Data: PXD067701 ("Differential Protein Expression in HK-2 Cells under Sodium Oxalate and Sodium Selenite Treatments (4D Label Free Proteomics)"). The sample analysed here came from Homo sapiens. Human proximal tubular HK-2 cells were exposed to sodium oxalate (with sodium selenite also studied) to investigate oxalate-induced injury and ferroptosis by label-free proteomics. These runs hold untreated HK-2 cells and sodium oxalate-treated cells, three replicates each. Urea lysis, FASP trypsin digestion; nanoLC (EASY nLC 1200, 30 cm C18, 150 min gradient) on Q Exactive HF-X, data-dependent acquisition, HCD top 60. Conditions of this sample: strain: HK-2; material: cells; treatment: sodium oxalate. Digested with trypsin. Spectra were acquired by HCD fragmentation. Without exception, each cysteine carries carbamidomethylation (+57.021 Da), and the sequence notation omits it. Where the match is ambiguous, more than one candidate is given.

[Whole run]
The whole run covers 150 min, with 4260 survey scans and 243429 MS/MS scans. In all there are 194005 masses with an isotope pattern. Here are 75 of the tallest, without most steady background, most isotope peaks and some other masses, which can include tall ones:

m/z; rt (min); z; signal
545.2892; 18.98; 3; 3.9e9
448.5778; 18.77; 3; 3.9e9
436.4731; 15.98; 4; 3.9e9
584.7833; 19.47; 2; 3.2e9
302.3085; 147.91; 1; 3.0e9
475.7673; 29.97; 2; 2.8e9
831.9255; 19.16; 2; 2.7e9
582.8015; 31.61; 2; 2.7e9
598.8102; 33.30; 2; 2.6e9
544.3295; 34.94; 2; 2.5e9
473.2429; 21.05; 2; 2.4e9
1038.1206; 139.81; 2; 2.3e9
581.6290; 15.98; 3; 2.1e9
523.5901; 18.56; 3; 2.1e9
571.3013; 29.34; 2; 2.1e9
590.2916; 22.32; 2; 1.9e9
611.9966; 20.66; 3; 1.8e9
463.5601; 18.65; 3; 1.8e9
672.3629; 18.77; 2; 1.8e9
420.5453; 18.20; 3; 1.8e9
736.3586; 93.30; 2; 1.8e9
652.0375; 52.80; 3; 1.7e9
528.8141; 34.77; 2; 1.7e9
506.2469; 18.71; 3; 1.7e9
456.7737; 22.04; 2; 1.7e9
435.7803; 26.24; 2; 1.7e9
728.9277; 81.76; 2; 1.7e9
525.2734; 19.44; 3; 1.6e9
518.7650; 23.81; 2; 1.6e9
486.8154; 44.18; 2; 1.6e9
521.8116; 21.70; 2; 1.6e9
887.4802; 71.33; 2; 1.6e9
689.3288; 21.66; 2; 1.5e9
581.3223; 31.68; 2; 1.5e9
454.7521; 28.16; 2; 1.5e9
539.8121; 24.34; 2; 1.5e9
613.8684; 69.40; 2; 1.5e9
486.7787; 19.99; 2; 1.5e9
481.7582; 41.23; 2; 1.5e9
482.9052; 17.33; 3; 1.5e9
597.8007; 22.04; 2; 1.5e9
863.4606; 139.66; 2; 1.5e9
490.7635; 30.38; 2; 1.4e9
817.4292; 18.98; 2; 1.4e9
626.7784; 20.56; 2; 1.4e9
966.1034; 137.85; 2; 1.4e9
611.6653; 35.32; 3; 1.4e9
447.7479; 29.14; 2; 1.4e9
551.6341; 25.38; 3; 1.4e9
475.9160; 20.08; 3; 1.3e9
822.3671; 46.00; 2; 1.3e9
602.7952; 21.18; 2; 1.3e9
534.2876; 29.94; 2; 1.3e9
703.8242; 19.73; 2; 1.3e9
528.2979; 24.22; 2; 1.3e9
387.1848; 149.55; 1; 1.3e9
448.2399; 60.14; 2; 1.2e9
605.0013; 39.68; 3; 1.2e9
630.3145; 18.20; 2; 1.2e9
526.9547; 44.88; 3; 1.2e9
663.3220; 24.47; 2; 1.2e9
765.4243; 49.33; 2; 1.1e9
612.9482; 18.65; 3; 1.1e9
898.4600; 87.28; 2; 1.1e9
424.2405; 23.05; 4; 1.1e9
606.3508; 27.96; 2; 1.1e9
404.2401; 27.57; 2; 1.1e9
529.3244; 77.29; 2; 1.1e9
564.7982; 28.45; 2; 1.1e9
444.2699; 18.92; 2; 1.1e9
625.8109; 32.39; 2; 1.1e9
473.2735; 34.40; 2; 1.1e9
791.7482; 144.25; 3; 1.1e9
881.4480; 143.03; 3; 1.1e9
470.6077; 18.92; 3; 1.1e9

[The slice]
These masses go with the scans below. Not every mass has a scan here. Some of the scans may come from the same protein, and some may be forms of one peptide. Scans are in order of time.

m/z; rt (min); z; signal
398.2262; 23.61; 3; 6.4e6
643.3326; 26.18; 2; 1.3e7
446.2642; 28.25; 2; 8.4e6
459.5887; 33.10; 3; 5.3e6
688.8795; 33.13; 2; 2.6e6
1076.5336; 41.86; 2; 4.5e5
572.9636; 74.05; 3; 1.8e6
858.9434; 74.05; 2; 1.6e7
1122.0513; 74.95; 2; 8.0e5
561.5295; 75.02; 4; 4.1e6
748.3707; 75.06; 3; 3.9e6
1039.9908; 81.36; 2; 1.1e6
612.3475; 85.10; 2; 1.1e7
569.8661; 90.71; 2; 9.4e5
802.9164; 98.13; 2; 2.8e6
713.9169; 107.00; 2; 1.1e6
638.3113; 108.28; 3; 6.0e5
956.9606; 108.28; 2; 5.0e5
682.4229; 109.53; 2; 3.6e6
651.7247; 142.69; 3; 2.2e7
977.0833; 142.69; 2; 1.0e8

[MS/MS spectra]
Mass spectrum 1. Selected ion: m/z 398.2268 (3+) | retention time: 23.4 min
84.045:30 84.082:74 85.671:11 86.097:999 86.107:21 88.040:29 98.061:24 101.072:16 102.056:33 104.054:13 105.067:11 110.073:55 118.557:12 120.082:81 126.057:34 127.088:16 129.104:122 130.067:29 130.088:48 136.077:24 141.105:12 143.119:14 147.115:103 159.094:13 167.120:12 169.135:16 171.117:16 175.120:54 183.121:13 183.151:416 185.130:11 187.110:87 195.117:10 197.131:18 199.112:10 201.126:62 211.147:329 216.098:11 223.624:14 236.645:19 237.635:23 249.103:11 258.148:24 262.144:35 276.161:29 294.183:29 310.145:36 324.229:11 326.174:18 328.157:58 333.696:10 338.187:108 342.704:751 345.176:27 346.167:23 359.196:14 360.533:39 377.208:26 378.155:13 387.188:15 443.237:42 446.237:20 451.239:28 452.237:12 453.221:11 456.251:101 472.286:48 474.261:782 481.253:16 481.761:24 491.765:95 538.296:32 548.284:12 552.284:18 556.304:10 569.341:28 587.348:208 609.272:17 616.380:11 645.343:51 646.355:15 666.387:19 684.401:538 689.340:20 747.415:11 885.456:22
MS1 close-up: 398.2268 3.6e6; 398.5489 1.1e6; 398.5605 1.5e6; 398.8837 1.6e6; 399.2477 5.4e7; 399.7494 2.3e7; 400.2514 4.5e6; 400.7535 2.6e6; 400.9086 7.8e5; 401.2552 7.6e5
First choice: LPPPVHVDYR [medium]
Marked peaks:
- imm(L/I), 86.097
- imm(D), 88.040
- imm(H), 110.073
- imm(Y), 136.077
- y1+, 175.120
- a2+, 183.151
- b2+, 211.147
- PPV internal, 294.183
- y2+, 338.187
- y5++, 345.176
- y9+++, 360.533
- y7++, 443.237
- y8++, 491.765
- y4+, 552.284
- PPVHVD internal, 645.343
- y5+, 689.340

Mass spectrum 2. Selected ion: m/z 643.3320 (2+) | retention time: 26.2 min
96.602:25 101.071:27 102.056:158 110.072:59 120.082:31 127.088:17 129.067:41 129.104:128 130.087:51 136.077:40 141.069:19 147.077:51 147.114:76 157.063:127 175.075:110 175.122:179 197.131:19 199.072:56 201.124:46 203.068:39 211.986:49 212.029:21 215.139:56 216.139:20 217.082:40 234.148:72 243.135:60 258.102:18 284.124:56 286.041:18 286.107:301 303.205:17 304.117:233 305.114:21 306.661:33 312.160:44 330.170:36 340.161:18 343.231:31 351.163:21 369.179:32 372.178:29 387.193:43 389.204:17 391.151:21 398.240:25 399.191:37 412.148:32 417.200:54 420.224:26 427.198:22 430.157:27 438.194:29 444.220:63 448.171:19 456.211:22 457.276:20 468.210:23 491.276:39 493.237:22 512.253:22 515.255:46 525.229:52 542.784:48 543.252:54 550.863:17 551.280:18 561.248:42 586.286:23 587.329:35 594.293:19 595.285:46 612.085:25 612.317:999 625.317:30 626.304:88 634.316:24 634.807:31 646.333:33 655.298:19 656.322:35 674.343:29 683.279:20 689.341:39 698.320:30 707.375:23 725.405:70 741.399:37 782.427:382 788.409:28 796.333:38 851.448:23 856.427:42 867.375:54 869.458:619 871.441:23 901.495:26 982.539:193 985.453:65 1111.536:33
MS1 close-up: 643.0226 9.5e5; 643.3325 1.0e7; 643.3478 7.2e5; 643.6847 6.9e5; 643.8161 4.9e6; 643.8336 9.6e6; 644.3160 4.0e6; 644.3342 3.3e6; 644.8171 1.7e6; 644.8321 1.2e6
First choice: SSELSGLPAGPDR [high]
Marked peaks:
- AG-CO internal, 101.071
- imm(E), 102.056
- AG internal, 129.067
- a2+, 147.077
- b2-H2O+, 157.063
- b2+, 175.075
- y1+, 175.122
- SE-H2O internal, 199.072
- LS internal, 201.124
- EL-CO internal, 215.139
- SE internal, 217.082
- EL internal, 243.135
- b3-H2O+, 286.107
- b3+, 304.117
- y6++, 306.661
- SEL-H2O internal, 312.160
- SEL internal, 330.170
- y3+, 387.193
- a4+, 389.204
- b4-H2O+, 399.191
- b4+, 417.200
- y4-NH3+, 427.198
- y4+, 444.220
- y5+, 515.255
- b6-H2O+, 543.252
- b6+, 561.248
- y6-H2O+, 594.293
- y6-NH3+, 595.285
- y6+, 612.317
- parent-H2O++, 634.316
- parent-NH3++, 634.807
- b7-H2O+, 656.322
- b7+, 674.343
- y7-H2O+, 707.375
- y7+, 725.405
- y8+, 782.427
- y9-H2O+, 851.448
- y9+, 869.458
- y10+, 982.539
- b12+, 1111.536

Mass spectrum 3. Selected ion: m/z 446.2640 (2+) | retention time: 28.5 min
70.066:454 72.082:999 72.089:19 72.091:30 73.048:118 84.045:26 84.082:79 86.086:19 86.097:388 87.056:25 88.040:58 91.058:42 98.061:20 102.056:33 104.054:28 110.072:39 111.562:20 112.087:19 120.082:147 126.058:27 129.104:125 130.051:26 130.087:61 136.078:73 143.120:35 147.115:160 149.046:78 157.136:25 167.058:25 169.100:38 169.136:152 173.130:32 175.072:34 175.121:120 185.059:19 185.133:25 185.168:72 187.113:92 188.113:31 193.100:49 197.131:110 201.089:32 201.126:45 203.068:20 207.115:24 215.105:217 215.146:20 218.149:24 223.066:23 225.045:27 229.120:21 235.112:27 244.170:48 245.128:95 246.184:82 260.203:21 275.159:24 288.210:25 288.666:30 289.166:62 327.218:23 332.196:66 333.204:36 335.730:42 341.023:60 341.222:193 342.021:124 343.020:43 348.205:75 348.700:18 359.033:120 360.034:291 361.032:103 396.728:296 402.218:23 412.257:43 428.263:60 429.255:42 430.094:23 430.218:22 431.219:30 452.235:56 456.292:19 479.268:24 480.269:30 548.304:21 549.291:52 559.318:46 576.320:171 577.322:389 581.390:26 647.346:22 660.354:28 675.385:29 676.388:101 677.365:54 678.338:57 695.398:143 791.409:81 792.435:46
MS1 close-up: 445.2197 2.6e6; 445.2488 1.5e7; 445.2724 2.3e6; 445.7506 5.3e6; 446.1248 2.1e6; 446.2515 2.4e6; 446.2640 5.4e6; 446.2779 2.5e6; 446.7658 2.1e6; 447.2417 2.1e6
First choice: VPPWAPPK [high]
Marked peaks:
- imm(P), 70.066
- imm(V), 72.082
- imm(K-NH3), 84.082
- y1-H2O+, 129.104
- y1-NH3+, 130.087
- y1+, 147.115
- a2+, 169.136
- b2+, 197.131
- y2+, 244.170
- y3+, 341.222
- y6++, 348.205
- y7++, 396.728
- y4+, 412.257
- PPWA internal, 452.235
- b4+, 480.269
- PPWAP internal, 549.291
- y6+, 695.398
- y7+, 792.435

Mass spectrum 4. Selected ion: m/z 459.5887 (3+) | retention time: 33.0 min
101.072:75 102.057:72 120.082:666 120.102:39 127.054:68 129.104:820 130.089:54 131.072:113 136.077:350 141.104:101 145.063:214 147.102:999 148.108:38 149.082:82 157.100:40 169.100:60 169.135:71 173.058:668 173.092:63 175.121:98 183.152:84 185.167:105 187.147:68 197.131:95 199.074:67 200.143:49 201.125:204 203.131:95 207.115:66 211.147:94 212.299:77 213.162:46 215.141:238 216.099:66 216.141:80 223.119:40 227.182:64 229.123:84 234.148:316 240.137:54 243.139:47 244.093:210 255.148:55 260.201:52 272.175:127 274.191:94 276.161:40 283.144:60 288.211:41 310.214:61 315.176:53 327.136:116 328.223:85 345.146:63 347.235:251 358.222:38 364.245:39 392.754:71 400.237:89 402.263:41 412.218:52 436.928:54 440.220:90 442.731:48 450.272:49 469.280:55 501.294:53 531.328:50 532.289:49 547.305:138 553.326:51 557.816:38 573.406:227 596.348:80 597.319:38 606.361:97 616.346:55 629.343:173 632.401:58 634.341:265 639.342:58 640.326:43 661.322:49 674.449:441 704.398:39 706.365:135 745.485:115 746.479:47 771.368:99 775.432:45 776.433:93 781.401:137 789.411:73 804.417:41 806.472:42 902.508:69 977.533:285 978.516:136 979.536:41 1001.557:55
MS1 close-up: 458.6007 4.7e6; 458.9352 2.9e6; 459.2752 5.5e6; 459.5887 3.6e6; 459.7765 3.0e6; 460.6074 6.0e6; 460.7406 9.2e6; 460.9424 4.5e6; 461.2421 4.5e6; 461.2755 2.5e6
First choice: VGDKPVFSFQPR [high]
Marked peaks:
- imm(Q), 101.072
- imm(F), 120.082
- a2+, 129.104
- b2+, 157.100
- y1+, 175.121
- b5-H2O++, 240.137
- y2-NH3+, 255.148
- y2+, 272.175
- y3+, 400.237
- y4+, 547.305
- b6+, 596.348
- y5+, 634.341
- y11++, 639.342
- PVFSFQ internal, 706.365
- y6+, 781.401
- y8+, 977.533

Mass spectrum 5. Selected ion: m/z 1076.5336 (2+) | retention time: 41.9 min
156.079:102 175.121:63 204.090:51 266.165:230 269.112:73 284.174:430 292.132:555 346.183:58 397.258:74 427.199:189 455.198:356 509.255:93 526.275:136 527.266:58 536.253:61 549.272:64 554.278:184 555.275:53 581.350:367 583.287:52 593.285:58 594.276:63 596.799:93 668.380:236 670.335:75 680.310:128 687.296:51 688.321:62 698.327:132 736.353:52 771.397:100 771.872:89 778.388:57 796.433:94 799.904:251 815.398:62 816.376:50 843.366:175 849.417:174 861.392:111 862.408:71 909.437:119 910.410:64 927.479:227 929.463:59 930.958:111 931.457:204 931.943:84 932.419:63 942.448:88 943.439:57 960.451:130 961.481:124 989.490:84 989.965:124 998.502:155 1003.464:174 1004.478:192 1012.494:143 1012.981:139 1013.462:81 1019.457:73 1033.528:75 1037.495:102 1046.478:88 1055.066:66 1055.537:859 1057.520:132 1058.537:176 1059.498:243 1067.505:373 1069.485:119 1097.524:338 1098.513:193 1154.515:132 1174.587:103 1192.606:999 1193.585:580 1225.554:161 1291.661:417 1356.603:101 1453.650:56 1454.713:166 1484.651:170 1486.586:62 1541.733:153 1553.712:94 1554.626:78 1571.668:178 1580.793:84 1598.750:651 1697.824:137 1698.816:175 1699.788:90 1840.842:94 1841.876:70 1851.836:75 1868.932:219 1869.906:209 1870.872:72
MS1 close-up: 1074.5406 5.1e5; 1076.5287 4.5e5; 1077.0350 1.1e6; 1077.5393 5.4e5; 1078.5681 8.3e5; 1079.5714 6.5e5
First choice: SGFYVGSYVHGAMQSPSLHK [high]
Marked peaks:
- y2+, 284.174
- b3+, 292.132
- y3+, 397.258
- a4+, 427.199
- b4+, 455.198
- b5-H2O+, 536.253
- y5+, 581.350
- y11++, 596.799
- y6+, 668.380
- b7-H2O+, 680.310
- b7+, 698.327
- y7+, 796.433
- y15++, 799.904
- b8-H2O+, 843.366
- y16++, 849.417
- b8+, 861.392
- y8+, 927.479
- y17++, 930.958
- y17++ isotope, 931.457
- b9-H2O+, 942.448
- b9+, 960.451
- y9+, 998.502
- b19++, 1003.464
- y18++, 1004.478
- y10+, 1055.537
- parent-H2O++, 1067.505
- b10+, 1097.524
- b11+, 1154.515
- y11-H2O+, 1174.587
- y11+, 1192.606
- b12+, 1225.554
- y12+, 1291.661
- b13+, 1356.603
- y13+, 1454.713
- b14+, 1484.651
- y14+, 1541.733
- b15-H2O+, 1553.712
- b15+, 1571.668
- y15-H2O+, 1580.793
- y15+, 1598.750
- y16+, 1697.824
- y16+ isotope, 1698.816
- b18-NH3+, 1851.836

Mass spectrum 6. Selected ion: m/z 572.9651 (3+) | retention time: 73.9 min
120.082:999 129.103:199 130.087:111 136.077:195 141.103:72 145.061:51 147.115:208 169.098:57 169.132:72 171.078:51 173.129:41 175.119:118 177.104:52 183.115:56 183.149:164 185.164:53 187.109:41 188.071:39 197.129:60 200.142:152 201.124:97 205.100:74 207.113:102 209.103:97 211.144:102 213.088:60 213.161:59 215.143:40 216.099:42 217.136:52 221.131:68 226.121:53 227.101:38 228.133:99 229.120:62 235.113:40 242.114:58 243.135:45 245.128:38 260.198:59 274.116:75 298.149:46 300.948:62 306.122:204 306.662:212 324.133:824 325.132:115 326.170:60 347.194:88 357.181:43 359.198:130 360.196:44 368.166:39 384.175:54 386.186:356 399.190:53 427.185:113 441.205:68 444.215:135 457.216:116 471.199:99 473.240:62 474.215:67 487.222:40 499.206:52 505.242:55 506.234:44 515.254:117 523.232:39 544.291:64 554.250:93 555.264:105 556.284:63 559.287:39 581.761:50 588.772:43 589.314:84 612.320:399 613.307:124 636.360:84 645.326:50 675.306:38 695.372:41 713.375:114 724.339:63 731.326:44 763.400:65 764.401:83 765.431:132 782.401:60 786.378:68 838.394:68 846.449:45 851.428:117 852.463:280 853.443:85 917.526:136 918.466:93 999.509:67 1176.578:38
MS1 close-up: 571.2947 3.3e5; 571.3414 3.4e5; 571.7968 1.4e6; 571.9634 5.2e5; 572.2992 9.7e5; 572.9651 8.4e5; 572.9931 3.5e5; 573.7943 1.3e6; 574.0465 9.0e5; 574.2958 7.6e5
Against scan 2, the neutral mass is about 431.22 Da heavier. Recurring here: scan 2's y1+, y4+, y5+, y6+ and y6++.
First choice: GFLNSSELSGLPAGPDR [fairly high]
Marked peaks:
- imm(F), 120.082
- y1+, 175.119
- a2+, 177.104
- b2+, 205.100
- y6-NH3++, 298.149
- y6++, 306.662
- y4+, 444.215
- y5+, 515.254
- y11++, 556.284
- y6+, 612.320
- y8-H2O+, 764.401
- y8+, 782.401
- y9-H2O+, 851.428

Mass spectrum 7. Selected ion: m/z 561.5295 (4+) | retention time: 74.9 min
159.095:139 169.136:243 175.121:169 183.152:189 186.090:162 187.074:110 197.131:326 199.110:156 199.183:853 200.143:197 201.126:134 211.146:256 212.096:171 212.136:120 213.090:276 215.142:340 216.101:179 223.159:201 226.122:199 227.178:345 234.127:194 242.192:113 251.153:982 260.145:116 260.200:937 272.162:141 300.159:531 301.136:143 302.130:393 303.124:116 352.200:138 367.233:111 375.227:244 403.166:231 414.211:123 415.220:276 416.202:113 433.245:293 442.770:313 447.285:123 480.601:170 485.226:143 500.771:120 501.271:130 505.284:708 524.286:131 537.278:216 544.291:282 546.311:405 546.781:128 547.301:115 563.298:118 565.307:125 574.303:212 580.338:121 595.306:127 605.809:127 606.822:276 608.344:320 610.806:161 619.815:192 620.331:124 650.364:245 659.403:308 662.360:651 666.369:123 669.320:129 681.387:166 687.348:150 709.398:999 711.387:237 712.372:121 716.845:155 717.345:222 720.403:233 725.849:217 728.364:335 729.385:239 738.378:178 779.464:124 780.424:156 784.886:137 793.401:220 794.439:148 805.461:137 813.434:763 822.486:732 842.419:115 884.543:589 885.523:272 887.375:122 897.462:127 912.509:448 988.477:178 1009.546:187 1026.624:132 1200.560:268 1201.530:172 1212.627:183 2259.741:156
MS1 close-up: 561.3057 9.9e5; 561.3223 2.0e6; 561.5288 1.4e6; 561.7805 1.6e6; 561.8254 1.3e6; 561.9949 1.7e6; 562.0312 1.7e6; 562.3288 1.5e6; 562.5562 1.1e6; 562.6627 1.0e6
First choice: LHTLVTEHCFPDMTWDIK [fairly high]
Marked peaks:
- imm(W), 159.095
- a2+, 223.159
- b2+, 251.153
- y2+, 260.200
- b3+, 352.200
- y3+, 375.227
- b9-H2O++, 537.278
- y4-NH3+, 544.291
- b10-H2O++, 610.806
- b10++, 619.815
- y5+, 662.360
- b12-H2O++, 716.845
- b12-H2O++ isotope, 717.345
- b12++, 725.849
- y6+, 793.401
- b7+, 794.439

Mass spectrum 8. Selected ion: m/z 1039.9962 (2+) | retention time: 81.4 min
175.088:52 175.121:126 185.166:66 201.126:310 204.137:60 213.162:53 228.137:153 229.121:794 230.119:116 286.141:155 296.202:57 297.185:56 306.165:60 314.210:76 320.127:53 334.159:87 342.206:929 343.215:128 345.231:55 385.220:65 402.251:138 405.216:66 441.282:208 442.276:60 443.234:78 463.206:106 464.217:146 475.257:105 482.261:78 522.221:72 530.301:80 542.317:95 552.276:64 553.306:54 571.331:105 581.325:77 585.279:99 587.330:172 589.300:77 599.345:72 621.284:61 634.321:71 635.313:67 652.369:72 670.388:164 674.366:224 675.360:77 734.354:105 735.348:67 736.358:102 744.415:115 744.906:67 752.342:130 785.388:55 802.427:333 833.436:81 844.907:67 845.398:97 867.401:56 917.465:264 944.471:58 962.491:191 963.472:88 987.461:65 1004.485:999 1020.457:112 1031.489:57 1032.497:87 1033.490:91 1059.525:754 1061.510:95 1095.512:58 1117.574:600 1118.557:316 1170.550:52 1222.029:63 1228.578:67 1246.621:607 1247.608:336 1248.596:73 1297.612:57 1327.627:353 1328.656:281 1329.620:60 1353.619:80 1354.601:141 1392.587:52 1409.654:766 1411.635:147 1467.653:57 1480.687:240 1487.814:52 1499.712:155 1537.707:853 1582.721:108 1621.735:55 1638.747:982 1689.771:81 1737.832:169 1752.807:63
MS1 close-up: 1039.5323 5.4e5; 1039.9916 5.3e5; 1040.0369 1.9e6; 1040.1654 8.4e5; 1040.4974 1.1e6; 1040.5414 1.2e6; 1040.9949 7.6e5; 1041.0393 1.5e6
First choice: LGDFFGDPGNPPEFNPSGSK [fairly high]
Marked peaks:
- b3+, 286.141
- y5+, 475.257
- y6+, 589.300
- y7+, 736.358
- b7+, 752.342
- y9-H2O+, 944.471
- b10+, 1020.457
- parent-NH3++, 1031.489
- y10+, 1059.525
- y13+, 1327.627
- y15+, 1499.712
Looks chimeric with: DLLVTGAYEISDQSGGAGGLR (2+), giving y1+ 175.121, b2+ 229.121, b3+ 342.206, y4+ 402.251, y7+ 587.330, b6+ 599.345, b7+ 670.388, y8+ 674.366, y9+ 802.427, b9+ 962.491, y11+ 1004.485, y12+ 1117.574, y13+ 1246.621

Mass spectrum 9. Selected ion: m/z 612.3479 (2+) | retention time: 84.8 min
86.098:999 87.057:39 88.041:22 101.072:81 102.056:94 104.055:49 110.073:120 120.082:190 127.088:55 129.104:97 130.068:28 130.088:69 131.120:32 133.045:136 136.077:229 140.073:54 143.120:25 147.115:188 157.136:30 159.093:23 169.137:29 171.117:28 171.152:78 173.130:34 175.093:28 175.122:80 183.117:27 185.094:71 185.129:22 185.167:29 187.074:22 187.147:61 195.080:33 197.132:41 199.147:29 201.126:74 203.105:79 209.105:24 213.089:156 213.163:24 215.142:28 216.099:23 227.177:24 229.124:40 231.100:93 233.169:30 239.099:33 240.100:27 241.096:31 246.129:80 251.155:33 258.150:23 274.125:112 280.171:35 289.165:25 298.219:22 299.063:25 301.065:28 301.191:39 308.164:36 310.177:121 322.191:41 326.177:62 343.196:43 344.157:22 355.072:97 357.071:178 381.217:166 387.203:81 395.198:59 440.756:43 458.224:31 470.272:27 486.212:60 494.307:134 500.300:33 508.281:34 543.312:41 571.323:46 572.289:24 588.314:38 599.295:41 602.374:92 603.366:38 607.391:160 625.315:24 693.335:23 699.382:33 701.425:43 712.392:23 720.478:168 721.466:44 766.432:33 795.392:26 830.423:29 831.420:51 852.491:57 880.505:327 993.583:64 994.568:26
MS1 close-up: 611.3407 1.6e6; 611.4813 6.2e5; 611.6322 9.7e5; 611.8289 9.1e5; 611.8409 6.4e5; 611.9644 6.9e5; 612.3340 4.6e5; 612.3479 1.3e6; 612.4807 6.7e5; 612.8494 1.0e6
First choice: ETICLLLAYK [high]
Marked peaks:
- imm(L/I), 86.098
- a1+, 102.056
- y1-H2O+, 129.104
- y1-NH3+, 130.088
- imm(C(cam)), 133.045
- imm(Y), 136.077
- y1+, 147.115
- LA-CO internal, 157.136
- LA internal, 185.129
- TI-CO internal, 187.147
- TI-H2O internal, 197.132
- a2+, 203.105
- b2-H2O+, 213.089
- TI internal, 215.142
- LL internal, 227.177
- b2+, 231.100
- IC-CO internal, 246.129
- IC internal, 274.125
- LLA internal, 298.219
- y2+, 310.177
- b3-H2O+, 326.177
- y3+, 381.217
- y7++, 440.756
- b4-H2O+, 486.212
- y4+, 494.307
- b5-H2O+, 599.295
- y5+, 607.391
- y6+, 720.478
- y7+, 880.505
- y8+, 993.583

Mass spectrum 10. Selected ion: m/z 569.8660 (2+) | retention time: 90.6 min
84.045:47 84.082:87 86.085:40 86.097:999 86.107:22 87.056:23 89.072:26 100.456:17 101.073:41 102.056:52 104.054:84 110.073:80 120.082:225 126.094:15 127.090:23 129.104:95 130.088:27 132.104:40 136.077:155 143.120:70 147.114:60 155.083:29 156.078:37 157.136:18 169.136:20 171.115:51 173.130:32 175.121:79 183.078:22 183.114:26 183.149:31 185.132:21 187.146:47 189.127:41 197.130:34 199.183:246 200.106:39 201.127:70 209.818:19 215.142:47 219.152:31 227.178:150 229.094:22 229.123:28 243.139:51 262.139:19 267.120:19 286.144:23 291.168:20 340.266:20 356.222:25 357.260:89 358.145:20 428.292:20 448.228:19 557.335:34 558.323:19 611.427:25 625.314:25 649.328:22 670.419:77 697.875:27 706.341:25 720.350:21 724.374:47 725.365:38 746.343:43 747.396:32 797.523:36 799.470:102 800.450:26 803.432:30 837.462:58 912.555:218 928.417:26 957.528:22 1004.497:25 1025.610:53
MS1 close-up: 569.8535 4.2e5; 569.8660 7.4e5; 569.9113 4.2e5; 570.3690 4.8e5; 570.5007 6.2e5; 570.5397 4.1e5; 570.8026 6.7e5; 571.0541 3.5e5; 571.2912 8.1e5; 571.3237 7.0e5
First choice: ILLELEAPLK [high]
Marked peaks:
- imm(E-H2O), 84.045
- imm(K-NH3), 84.082
- imm(L/I), 86.097
- imm(E), 102.056
- y1-H2O+, 129.104
- y1-NH3+, 130.088
- y1+, 147.114
- a2+, 199.183
- LE-CO internal, 215.142
- b2+, 227.178
- LE internal, 243.139
- b3+, 340.266
- LLE internal, 356.222
- y3+, 357.260
- y4+, 428.292
- y5+, 557.335
- y6+, 670.419
- y7+, 799.470
- y8+, 912.555
- y9+, 1025.610

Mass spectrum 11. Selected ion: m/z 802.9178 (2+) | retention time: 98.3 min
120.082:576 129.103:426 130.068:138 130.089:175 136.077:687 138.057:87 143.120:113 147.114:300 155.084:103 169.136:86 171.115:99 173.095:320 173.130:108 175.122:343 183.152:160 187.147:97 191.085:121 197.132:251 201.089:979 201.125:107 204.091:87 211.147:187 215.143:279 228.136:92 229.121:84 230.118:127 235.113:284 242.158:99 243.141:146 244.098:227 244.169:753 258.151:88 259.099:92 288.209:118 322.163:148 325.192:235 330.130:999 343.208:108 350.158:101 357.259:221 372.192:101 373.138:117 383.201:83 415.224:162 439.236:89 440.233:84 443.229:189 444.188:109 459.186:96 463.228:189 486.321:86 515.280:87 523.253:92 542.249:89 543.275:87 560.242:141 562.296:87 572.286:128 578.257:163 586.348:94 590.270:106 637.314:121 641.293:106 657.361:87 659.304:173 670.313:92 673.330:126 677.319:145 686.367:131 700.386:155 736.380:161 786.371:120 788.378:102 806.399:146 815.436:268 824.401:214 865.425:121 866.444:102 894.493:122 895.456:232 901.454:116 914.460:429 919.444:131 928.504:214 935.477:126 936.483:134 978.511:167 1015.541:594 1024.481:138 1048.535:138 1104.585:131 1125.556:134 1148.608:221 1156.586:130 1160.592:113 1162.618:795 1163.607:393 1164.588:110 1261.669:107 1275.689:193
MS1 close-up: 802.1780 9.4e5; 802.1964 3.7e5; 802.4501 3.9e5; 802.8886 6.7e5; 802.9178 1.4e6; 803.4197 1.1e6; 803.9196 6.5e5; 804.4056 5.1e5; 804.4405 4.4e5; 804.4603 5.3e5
First choice: AEEIFSLDEDVLPK [high]
Marked peaks:
- imm(F), 120.082
- y1-H2O+, 129.103
- y1-NH3+, 130.089
- y1+, 147.114
- a2+, 173.095
- b2+, 201.089
- y2+, 244.169
- b3+, 330.130
- y3+, 357.259
- b5-H2O+, 572.286
- b6-H2O+, 659.304
- b6+, 677.319
- y6+, 700.386
- y7+, 815.436
- y8+, 928.504
- y9+, 1015.541
- y10+, 1162.618
- y11+, 1275.689

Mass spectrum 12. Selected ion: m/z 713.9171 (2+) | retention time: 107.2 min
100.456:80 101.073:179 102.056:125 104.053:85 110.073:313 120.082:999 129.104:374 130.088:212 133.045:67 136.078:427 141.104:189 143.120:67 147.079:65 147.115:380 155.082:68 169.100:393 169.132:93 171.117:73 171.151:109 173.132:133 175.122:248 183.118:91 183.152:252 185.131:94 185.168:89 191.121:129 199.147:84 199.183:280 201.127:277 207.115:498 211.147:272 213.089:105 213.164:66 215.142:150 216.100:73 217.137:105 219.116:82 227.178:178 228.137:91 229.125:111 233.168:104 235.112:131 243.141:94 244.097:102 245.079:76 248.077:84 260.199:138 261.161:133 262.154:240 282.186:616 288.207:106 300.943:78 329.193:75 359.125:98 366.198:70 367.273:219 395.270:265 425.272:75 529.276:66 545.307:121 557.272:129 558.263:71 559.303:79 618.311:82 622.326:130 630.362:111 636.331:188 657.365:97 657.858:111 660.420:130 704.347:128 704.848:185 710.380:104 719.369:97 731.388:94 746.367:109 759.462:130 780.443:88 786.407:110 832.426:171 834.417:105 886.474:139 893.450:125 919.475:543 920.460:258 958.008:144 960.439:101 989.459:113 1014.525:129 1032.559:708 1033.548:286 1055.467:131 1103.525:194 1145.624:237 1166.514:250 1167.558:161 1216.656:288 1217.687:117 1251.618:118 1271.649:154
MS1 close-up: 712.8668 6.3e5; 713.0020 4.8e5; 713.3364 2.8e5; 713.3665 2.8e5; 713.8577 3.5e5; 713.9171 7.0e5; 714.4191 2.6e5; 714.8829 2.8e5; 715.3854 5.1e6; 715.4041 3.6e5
First choice: LPAIISTWQELR [high]
Marked peaks:
- imm(Q), 101.073
- imm(E), 102.056
- y1+, 175.122
- a2+, 183.152
- b2+, 211.147
- b3+, 282.186
- y2+, 288.207
- a4+, 367.273
- b4+, 395.270
- y4+, 545.307
- y11++, 657.365
- y5+, 731.388
- y6+, 832.426
- y7+, 919.475
- y8-H2O+, 1014.525
- y8+, 1032.559
- y9+, 1145.624
- y10+, 1216.656

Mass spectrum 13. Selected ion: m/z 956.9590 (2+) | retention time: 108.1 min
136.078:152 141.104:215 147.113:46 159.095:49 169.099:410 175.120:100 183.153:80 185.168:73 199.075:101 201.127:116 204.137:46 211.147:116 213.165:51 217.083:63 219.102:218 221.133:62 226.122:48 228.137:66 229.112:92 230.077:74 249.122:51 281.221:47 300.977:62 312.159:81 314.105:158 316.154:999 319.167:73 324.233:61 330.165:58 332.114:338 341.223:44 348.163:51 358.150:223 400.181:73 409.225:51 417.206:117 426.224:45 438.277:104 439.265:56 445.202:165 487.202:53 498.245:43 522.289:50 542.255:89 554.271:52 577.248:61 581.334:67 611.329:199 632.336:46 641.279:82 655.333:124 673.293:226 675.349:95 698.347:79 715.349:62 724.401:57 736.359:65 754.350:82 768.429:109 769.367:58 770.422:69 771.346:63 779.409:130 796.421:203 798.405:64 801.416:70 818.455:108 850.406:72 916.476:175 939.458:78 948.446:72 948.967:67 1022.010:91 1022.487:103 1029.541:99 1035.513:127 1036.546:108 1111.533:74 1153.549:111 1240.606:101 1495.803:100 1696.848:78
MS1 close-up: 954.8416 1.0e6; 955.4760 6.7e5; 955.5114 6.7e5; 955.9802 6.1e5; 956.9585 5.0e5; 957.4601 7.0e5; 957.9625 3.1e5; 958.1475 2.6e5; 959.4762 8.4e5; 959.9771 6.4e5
First choice: DTDIPLLNTQEPMEPAE [high]
Marked peaks:
- b2-H2O+, 199.075
- b2+, 217.083
- y2+, 219.102
- b3-H2O+, 314.105
- y3+, 316.154
- IPL internal, 324.233
- b3+, 332.114
- LLN internal, 341.223
- EPM internal, 358.150
- a4+, 417.206
- PLLN internal, 438.277
- DIPL internal, 439.265
- b4+, 445.202
- b5+, 542.255
- b6+, 655.333
- y6+, 673.293
- b7+, 768.429
- parent-NH3++, 948.446
- b11+, 1240.606
- y15+, 1696.848

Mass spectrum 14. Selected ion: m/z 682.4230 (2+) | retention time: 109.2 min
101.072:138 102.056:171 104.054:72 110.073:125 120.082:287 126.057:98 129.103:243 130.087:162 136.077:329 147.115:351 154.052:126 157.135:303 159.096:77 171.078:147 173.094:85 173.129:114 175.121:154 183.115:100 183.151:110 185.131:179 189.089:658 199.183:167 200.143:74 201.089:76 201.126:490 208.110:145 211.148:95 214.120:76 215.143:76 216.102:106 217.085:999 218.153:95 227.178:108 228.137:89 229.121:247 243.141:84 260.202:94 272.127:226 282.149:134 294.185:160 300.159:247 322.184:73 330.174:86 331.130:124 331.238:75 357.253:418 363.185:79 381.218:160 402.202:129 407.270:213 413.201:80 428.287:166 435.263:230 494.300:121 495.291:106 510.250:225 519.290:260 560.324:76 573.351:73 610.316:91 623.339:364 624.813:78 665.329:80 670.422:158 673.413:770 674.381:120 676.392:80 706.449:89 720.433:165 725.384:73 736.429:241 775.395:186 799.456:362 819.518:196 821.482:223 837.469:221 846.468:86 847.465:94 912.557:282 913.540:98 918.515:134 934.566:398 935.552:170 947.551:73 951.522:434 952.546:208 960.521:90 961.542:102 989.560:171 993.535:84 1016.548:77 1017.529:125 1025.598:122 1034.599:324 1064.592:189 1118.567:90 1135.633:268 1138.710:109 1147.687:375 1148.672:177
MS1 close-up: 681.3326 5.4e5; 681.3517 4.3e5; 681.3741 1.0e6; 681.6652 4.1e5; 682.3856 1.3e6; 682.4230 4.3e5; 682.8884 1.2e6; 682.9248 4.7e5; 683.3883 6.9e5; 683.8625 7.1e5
Relative to scan 10, the neutral mass is about 225.11 Da heavier. The peaks in common include scan 10's y1+, y3+, y4+, y6+, y7+ and y8+.
First choice: QPILLELEAPLK [high]
Marked peaks:
- a1+, 101.072
- imm(E), 102.056
- y1-H2O+, 129.103
- y1-NH3+, 130.087
- y1+, 147.115
- b2-H2O+, 208.110
- y2+, 260.202
- b3-NH3+, 322.184
- y3+, 357.253
- y4+, 428.287
- b4-NH3+, 435.263
- y6+, 670.422
- parent-H2O++, 673.413
- b6-H2O+, 676.392
- y7+, 799.456
- y8+, 912.557
- b8-H2O+, 918.515
- b9-H2O+, 989.560
- y10+, 1138.710

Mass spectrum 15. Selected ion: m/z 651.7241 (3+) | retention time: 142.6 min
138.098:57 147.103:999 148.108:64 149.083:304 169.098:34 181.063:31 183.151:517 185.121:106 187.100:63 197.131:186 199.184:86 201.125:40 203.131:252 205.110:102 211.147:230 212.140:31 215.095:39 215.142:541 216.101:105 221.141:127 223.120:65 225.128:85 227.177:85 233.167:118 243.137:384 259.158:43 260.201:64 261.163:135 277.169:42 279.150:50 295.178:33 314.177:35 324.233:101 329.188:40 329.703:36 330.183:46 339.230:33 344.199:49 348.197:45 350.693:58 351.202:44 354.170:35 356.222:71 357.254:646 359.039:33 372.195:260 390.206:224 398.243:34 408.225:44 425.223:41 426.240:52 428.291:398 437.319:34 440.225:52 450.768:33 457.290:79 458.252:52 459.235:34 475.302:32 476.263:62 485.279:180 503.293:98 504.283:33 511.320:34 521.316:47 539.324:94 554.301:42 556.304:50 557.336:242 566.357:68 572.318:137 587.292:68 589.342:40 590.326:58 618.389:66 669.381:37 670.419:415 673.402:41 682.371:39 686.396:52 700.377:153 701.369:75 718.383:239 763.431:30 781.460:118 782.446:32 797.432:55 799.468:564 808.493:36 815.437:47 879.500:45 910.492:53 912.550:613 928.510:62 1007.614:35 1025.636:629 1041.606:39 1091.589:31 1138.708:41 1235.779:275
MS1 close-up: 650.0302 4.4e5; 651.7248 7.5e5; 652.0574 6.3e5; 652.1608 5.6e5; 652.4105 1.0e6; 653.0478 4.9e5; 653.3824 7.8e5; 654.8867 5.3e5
Compared with scan 14, this peptide measures about 589.32 Da heavier. The peaks in common include that scan's y2+, y3+, y4+, y6+, y7+, y8+ and y10+.
First choice: EIFLSQPILLELEAPLK [high]
Marked peaks:
- AP internal, 169.098
- PI-CO internal, 183.151
- IL-CO internal, 199.184
- LS internal, 201.125
- PI internal, 211.147
- a2+, 215.142
- SQ internal, 216.101
- b2-H2O+, 225.128
- IL internal, 227.177
- IF-CO internal, 233.167
- b2+, 243.137
- y2+, 260.201
- IF internal, 261.163
- LEA internal, 314.177
- PIL internal, 324.233
- LSQ internal, 329.188
- FLS-H2O internal, 330.183
- FLS internal, 348.197
- LLE internal, 356.222
- y3+, 357.254
- b3-H2O+, 372.195
- b3+, 390.206
- LSQP internal, 426.240
- y4+, 428.291
- PILL internal, 437.319
- b4-H2O+, 485.279
- b4+, 503.293
- y5-H2O+, 539.324
- y5+, 557.336
- PILLE internal, 566.357
- b5-H2O+, 572.318
- b5+, 590.326
- y11++, 618.389
- y6+, 670.419
- b6-H2O+, 700.377
- b6-NH3+, 701.369
- b6+, 718.383
- y7-H2O+, 781.460
- y7-NH3+, 782.446
- b7-H2O+, 797.432
- y7+, 799.468
- b7+, 815.437
- y8+, 912.550
- b8+, 928.510
- y9-H2O+, 1007.614
- y9+, 1025.636
- b9+, 1041.606
- y10+, 1138.708
- y11+, 1235.779

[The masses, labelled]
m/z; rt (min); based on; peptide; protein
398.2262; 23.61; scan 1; LPPPVHVDYR (uncertain); GTF2H3, if the peptide is right
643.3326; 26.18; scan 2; SSELSGLPAGPDR; TSFM
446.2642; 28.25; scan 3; VPPWAPPK; MRPL45
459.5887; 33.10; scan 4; VGDKPVFSFQPR; SARS2
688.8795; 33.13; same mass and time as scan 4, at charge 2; VGDKPVFSFQPR; SARS2
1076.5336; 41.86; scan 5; SGFYVGSYVHGAMQSPSLHK; TSFM
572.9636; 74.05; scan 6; GFLNSSELSGLPAGPDR; TSFM
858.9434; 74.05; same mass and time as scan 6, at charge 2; GFLNSSELSGLPAGPDR; TSFM
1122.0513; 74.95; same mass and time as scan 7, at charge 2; LHTLVTEHCFPDMTWDIK; MRPL45
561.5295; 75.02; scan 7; LHTLVTEHCFPDMTWDIK; MRPL45
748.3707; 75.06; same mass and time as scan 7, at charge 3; LHTLVTEHCFPDMTWDIK; MRPL45
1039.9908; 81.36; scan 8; LGDFFGDPGNPPEFNPSGSK; GTF2H3
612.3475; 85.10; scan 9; ETICLLLAYK; PPP1CB (or a close relative)
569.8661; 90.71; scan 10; ILLELEAPLK; PPP1CB (or a close relative)
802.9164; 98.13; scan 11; AEEIFSLDEDVLPK; CDCP1
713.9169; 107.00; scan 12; LPAIISTWQELR; SARS2
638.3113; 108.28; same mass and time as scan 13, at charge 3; DTDIPLLNTQEPMEPAE; CDCP1
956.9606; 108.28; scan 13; DTDIPLLNTQEPMEPAE; CDCP1
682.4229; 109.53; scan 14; QPILLELEAPLK; PPP1CB (or a close relative)
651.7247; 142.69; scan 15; EIFLSQPILLELEAPLK; PPP1CB (or a close relative)
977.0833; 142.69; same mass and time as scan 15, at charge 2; EIFLSQPILLELEAPLK; PPP1CB (or a close relative)

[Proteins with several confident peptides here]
- Scans 2, 5 and 6: 3 peptides of Elongation factor Ts, mitochondrial (TSFM, P43897). These scans cover residues 162-178 and 209-228 of its 325 residues.
- Scans 3 and 7: 2 peptides of Large ribosomal subunit protein mL45 (MRPL45, Q9BRJ2). These scans cover residues 160-177 and 266-273 of its 306 residues.
- Scans 4 and 12: 2 peptides of Serine--tRNA ligase, mitochondrial (SARS2, Q9NP81). These scans cover residues 86-97 and 192-203 of its 518 residues.
- Scans 9, 10, 14 and 15: 4 peptides of Serine/threonine-protein phosphatase PP1-beta catalytic subunit (PPP1CB, P62140). These scans cover residues 43-59 and 101-110 of its 327 residues. Each could also come from a close relative.
- Scans 11 and 13: 2 peptides of CUB domain-containing protein 1 (CDCP1, Q9H5V8). These scans cover residues 615-628 and 820-836 of its 836 residues.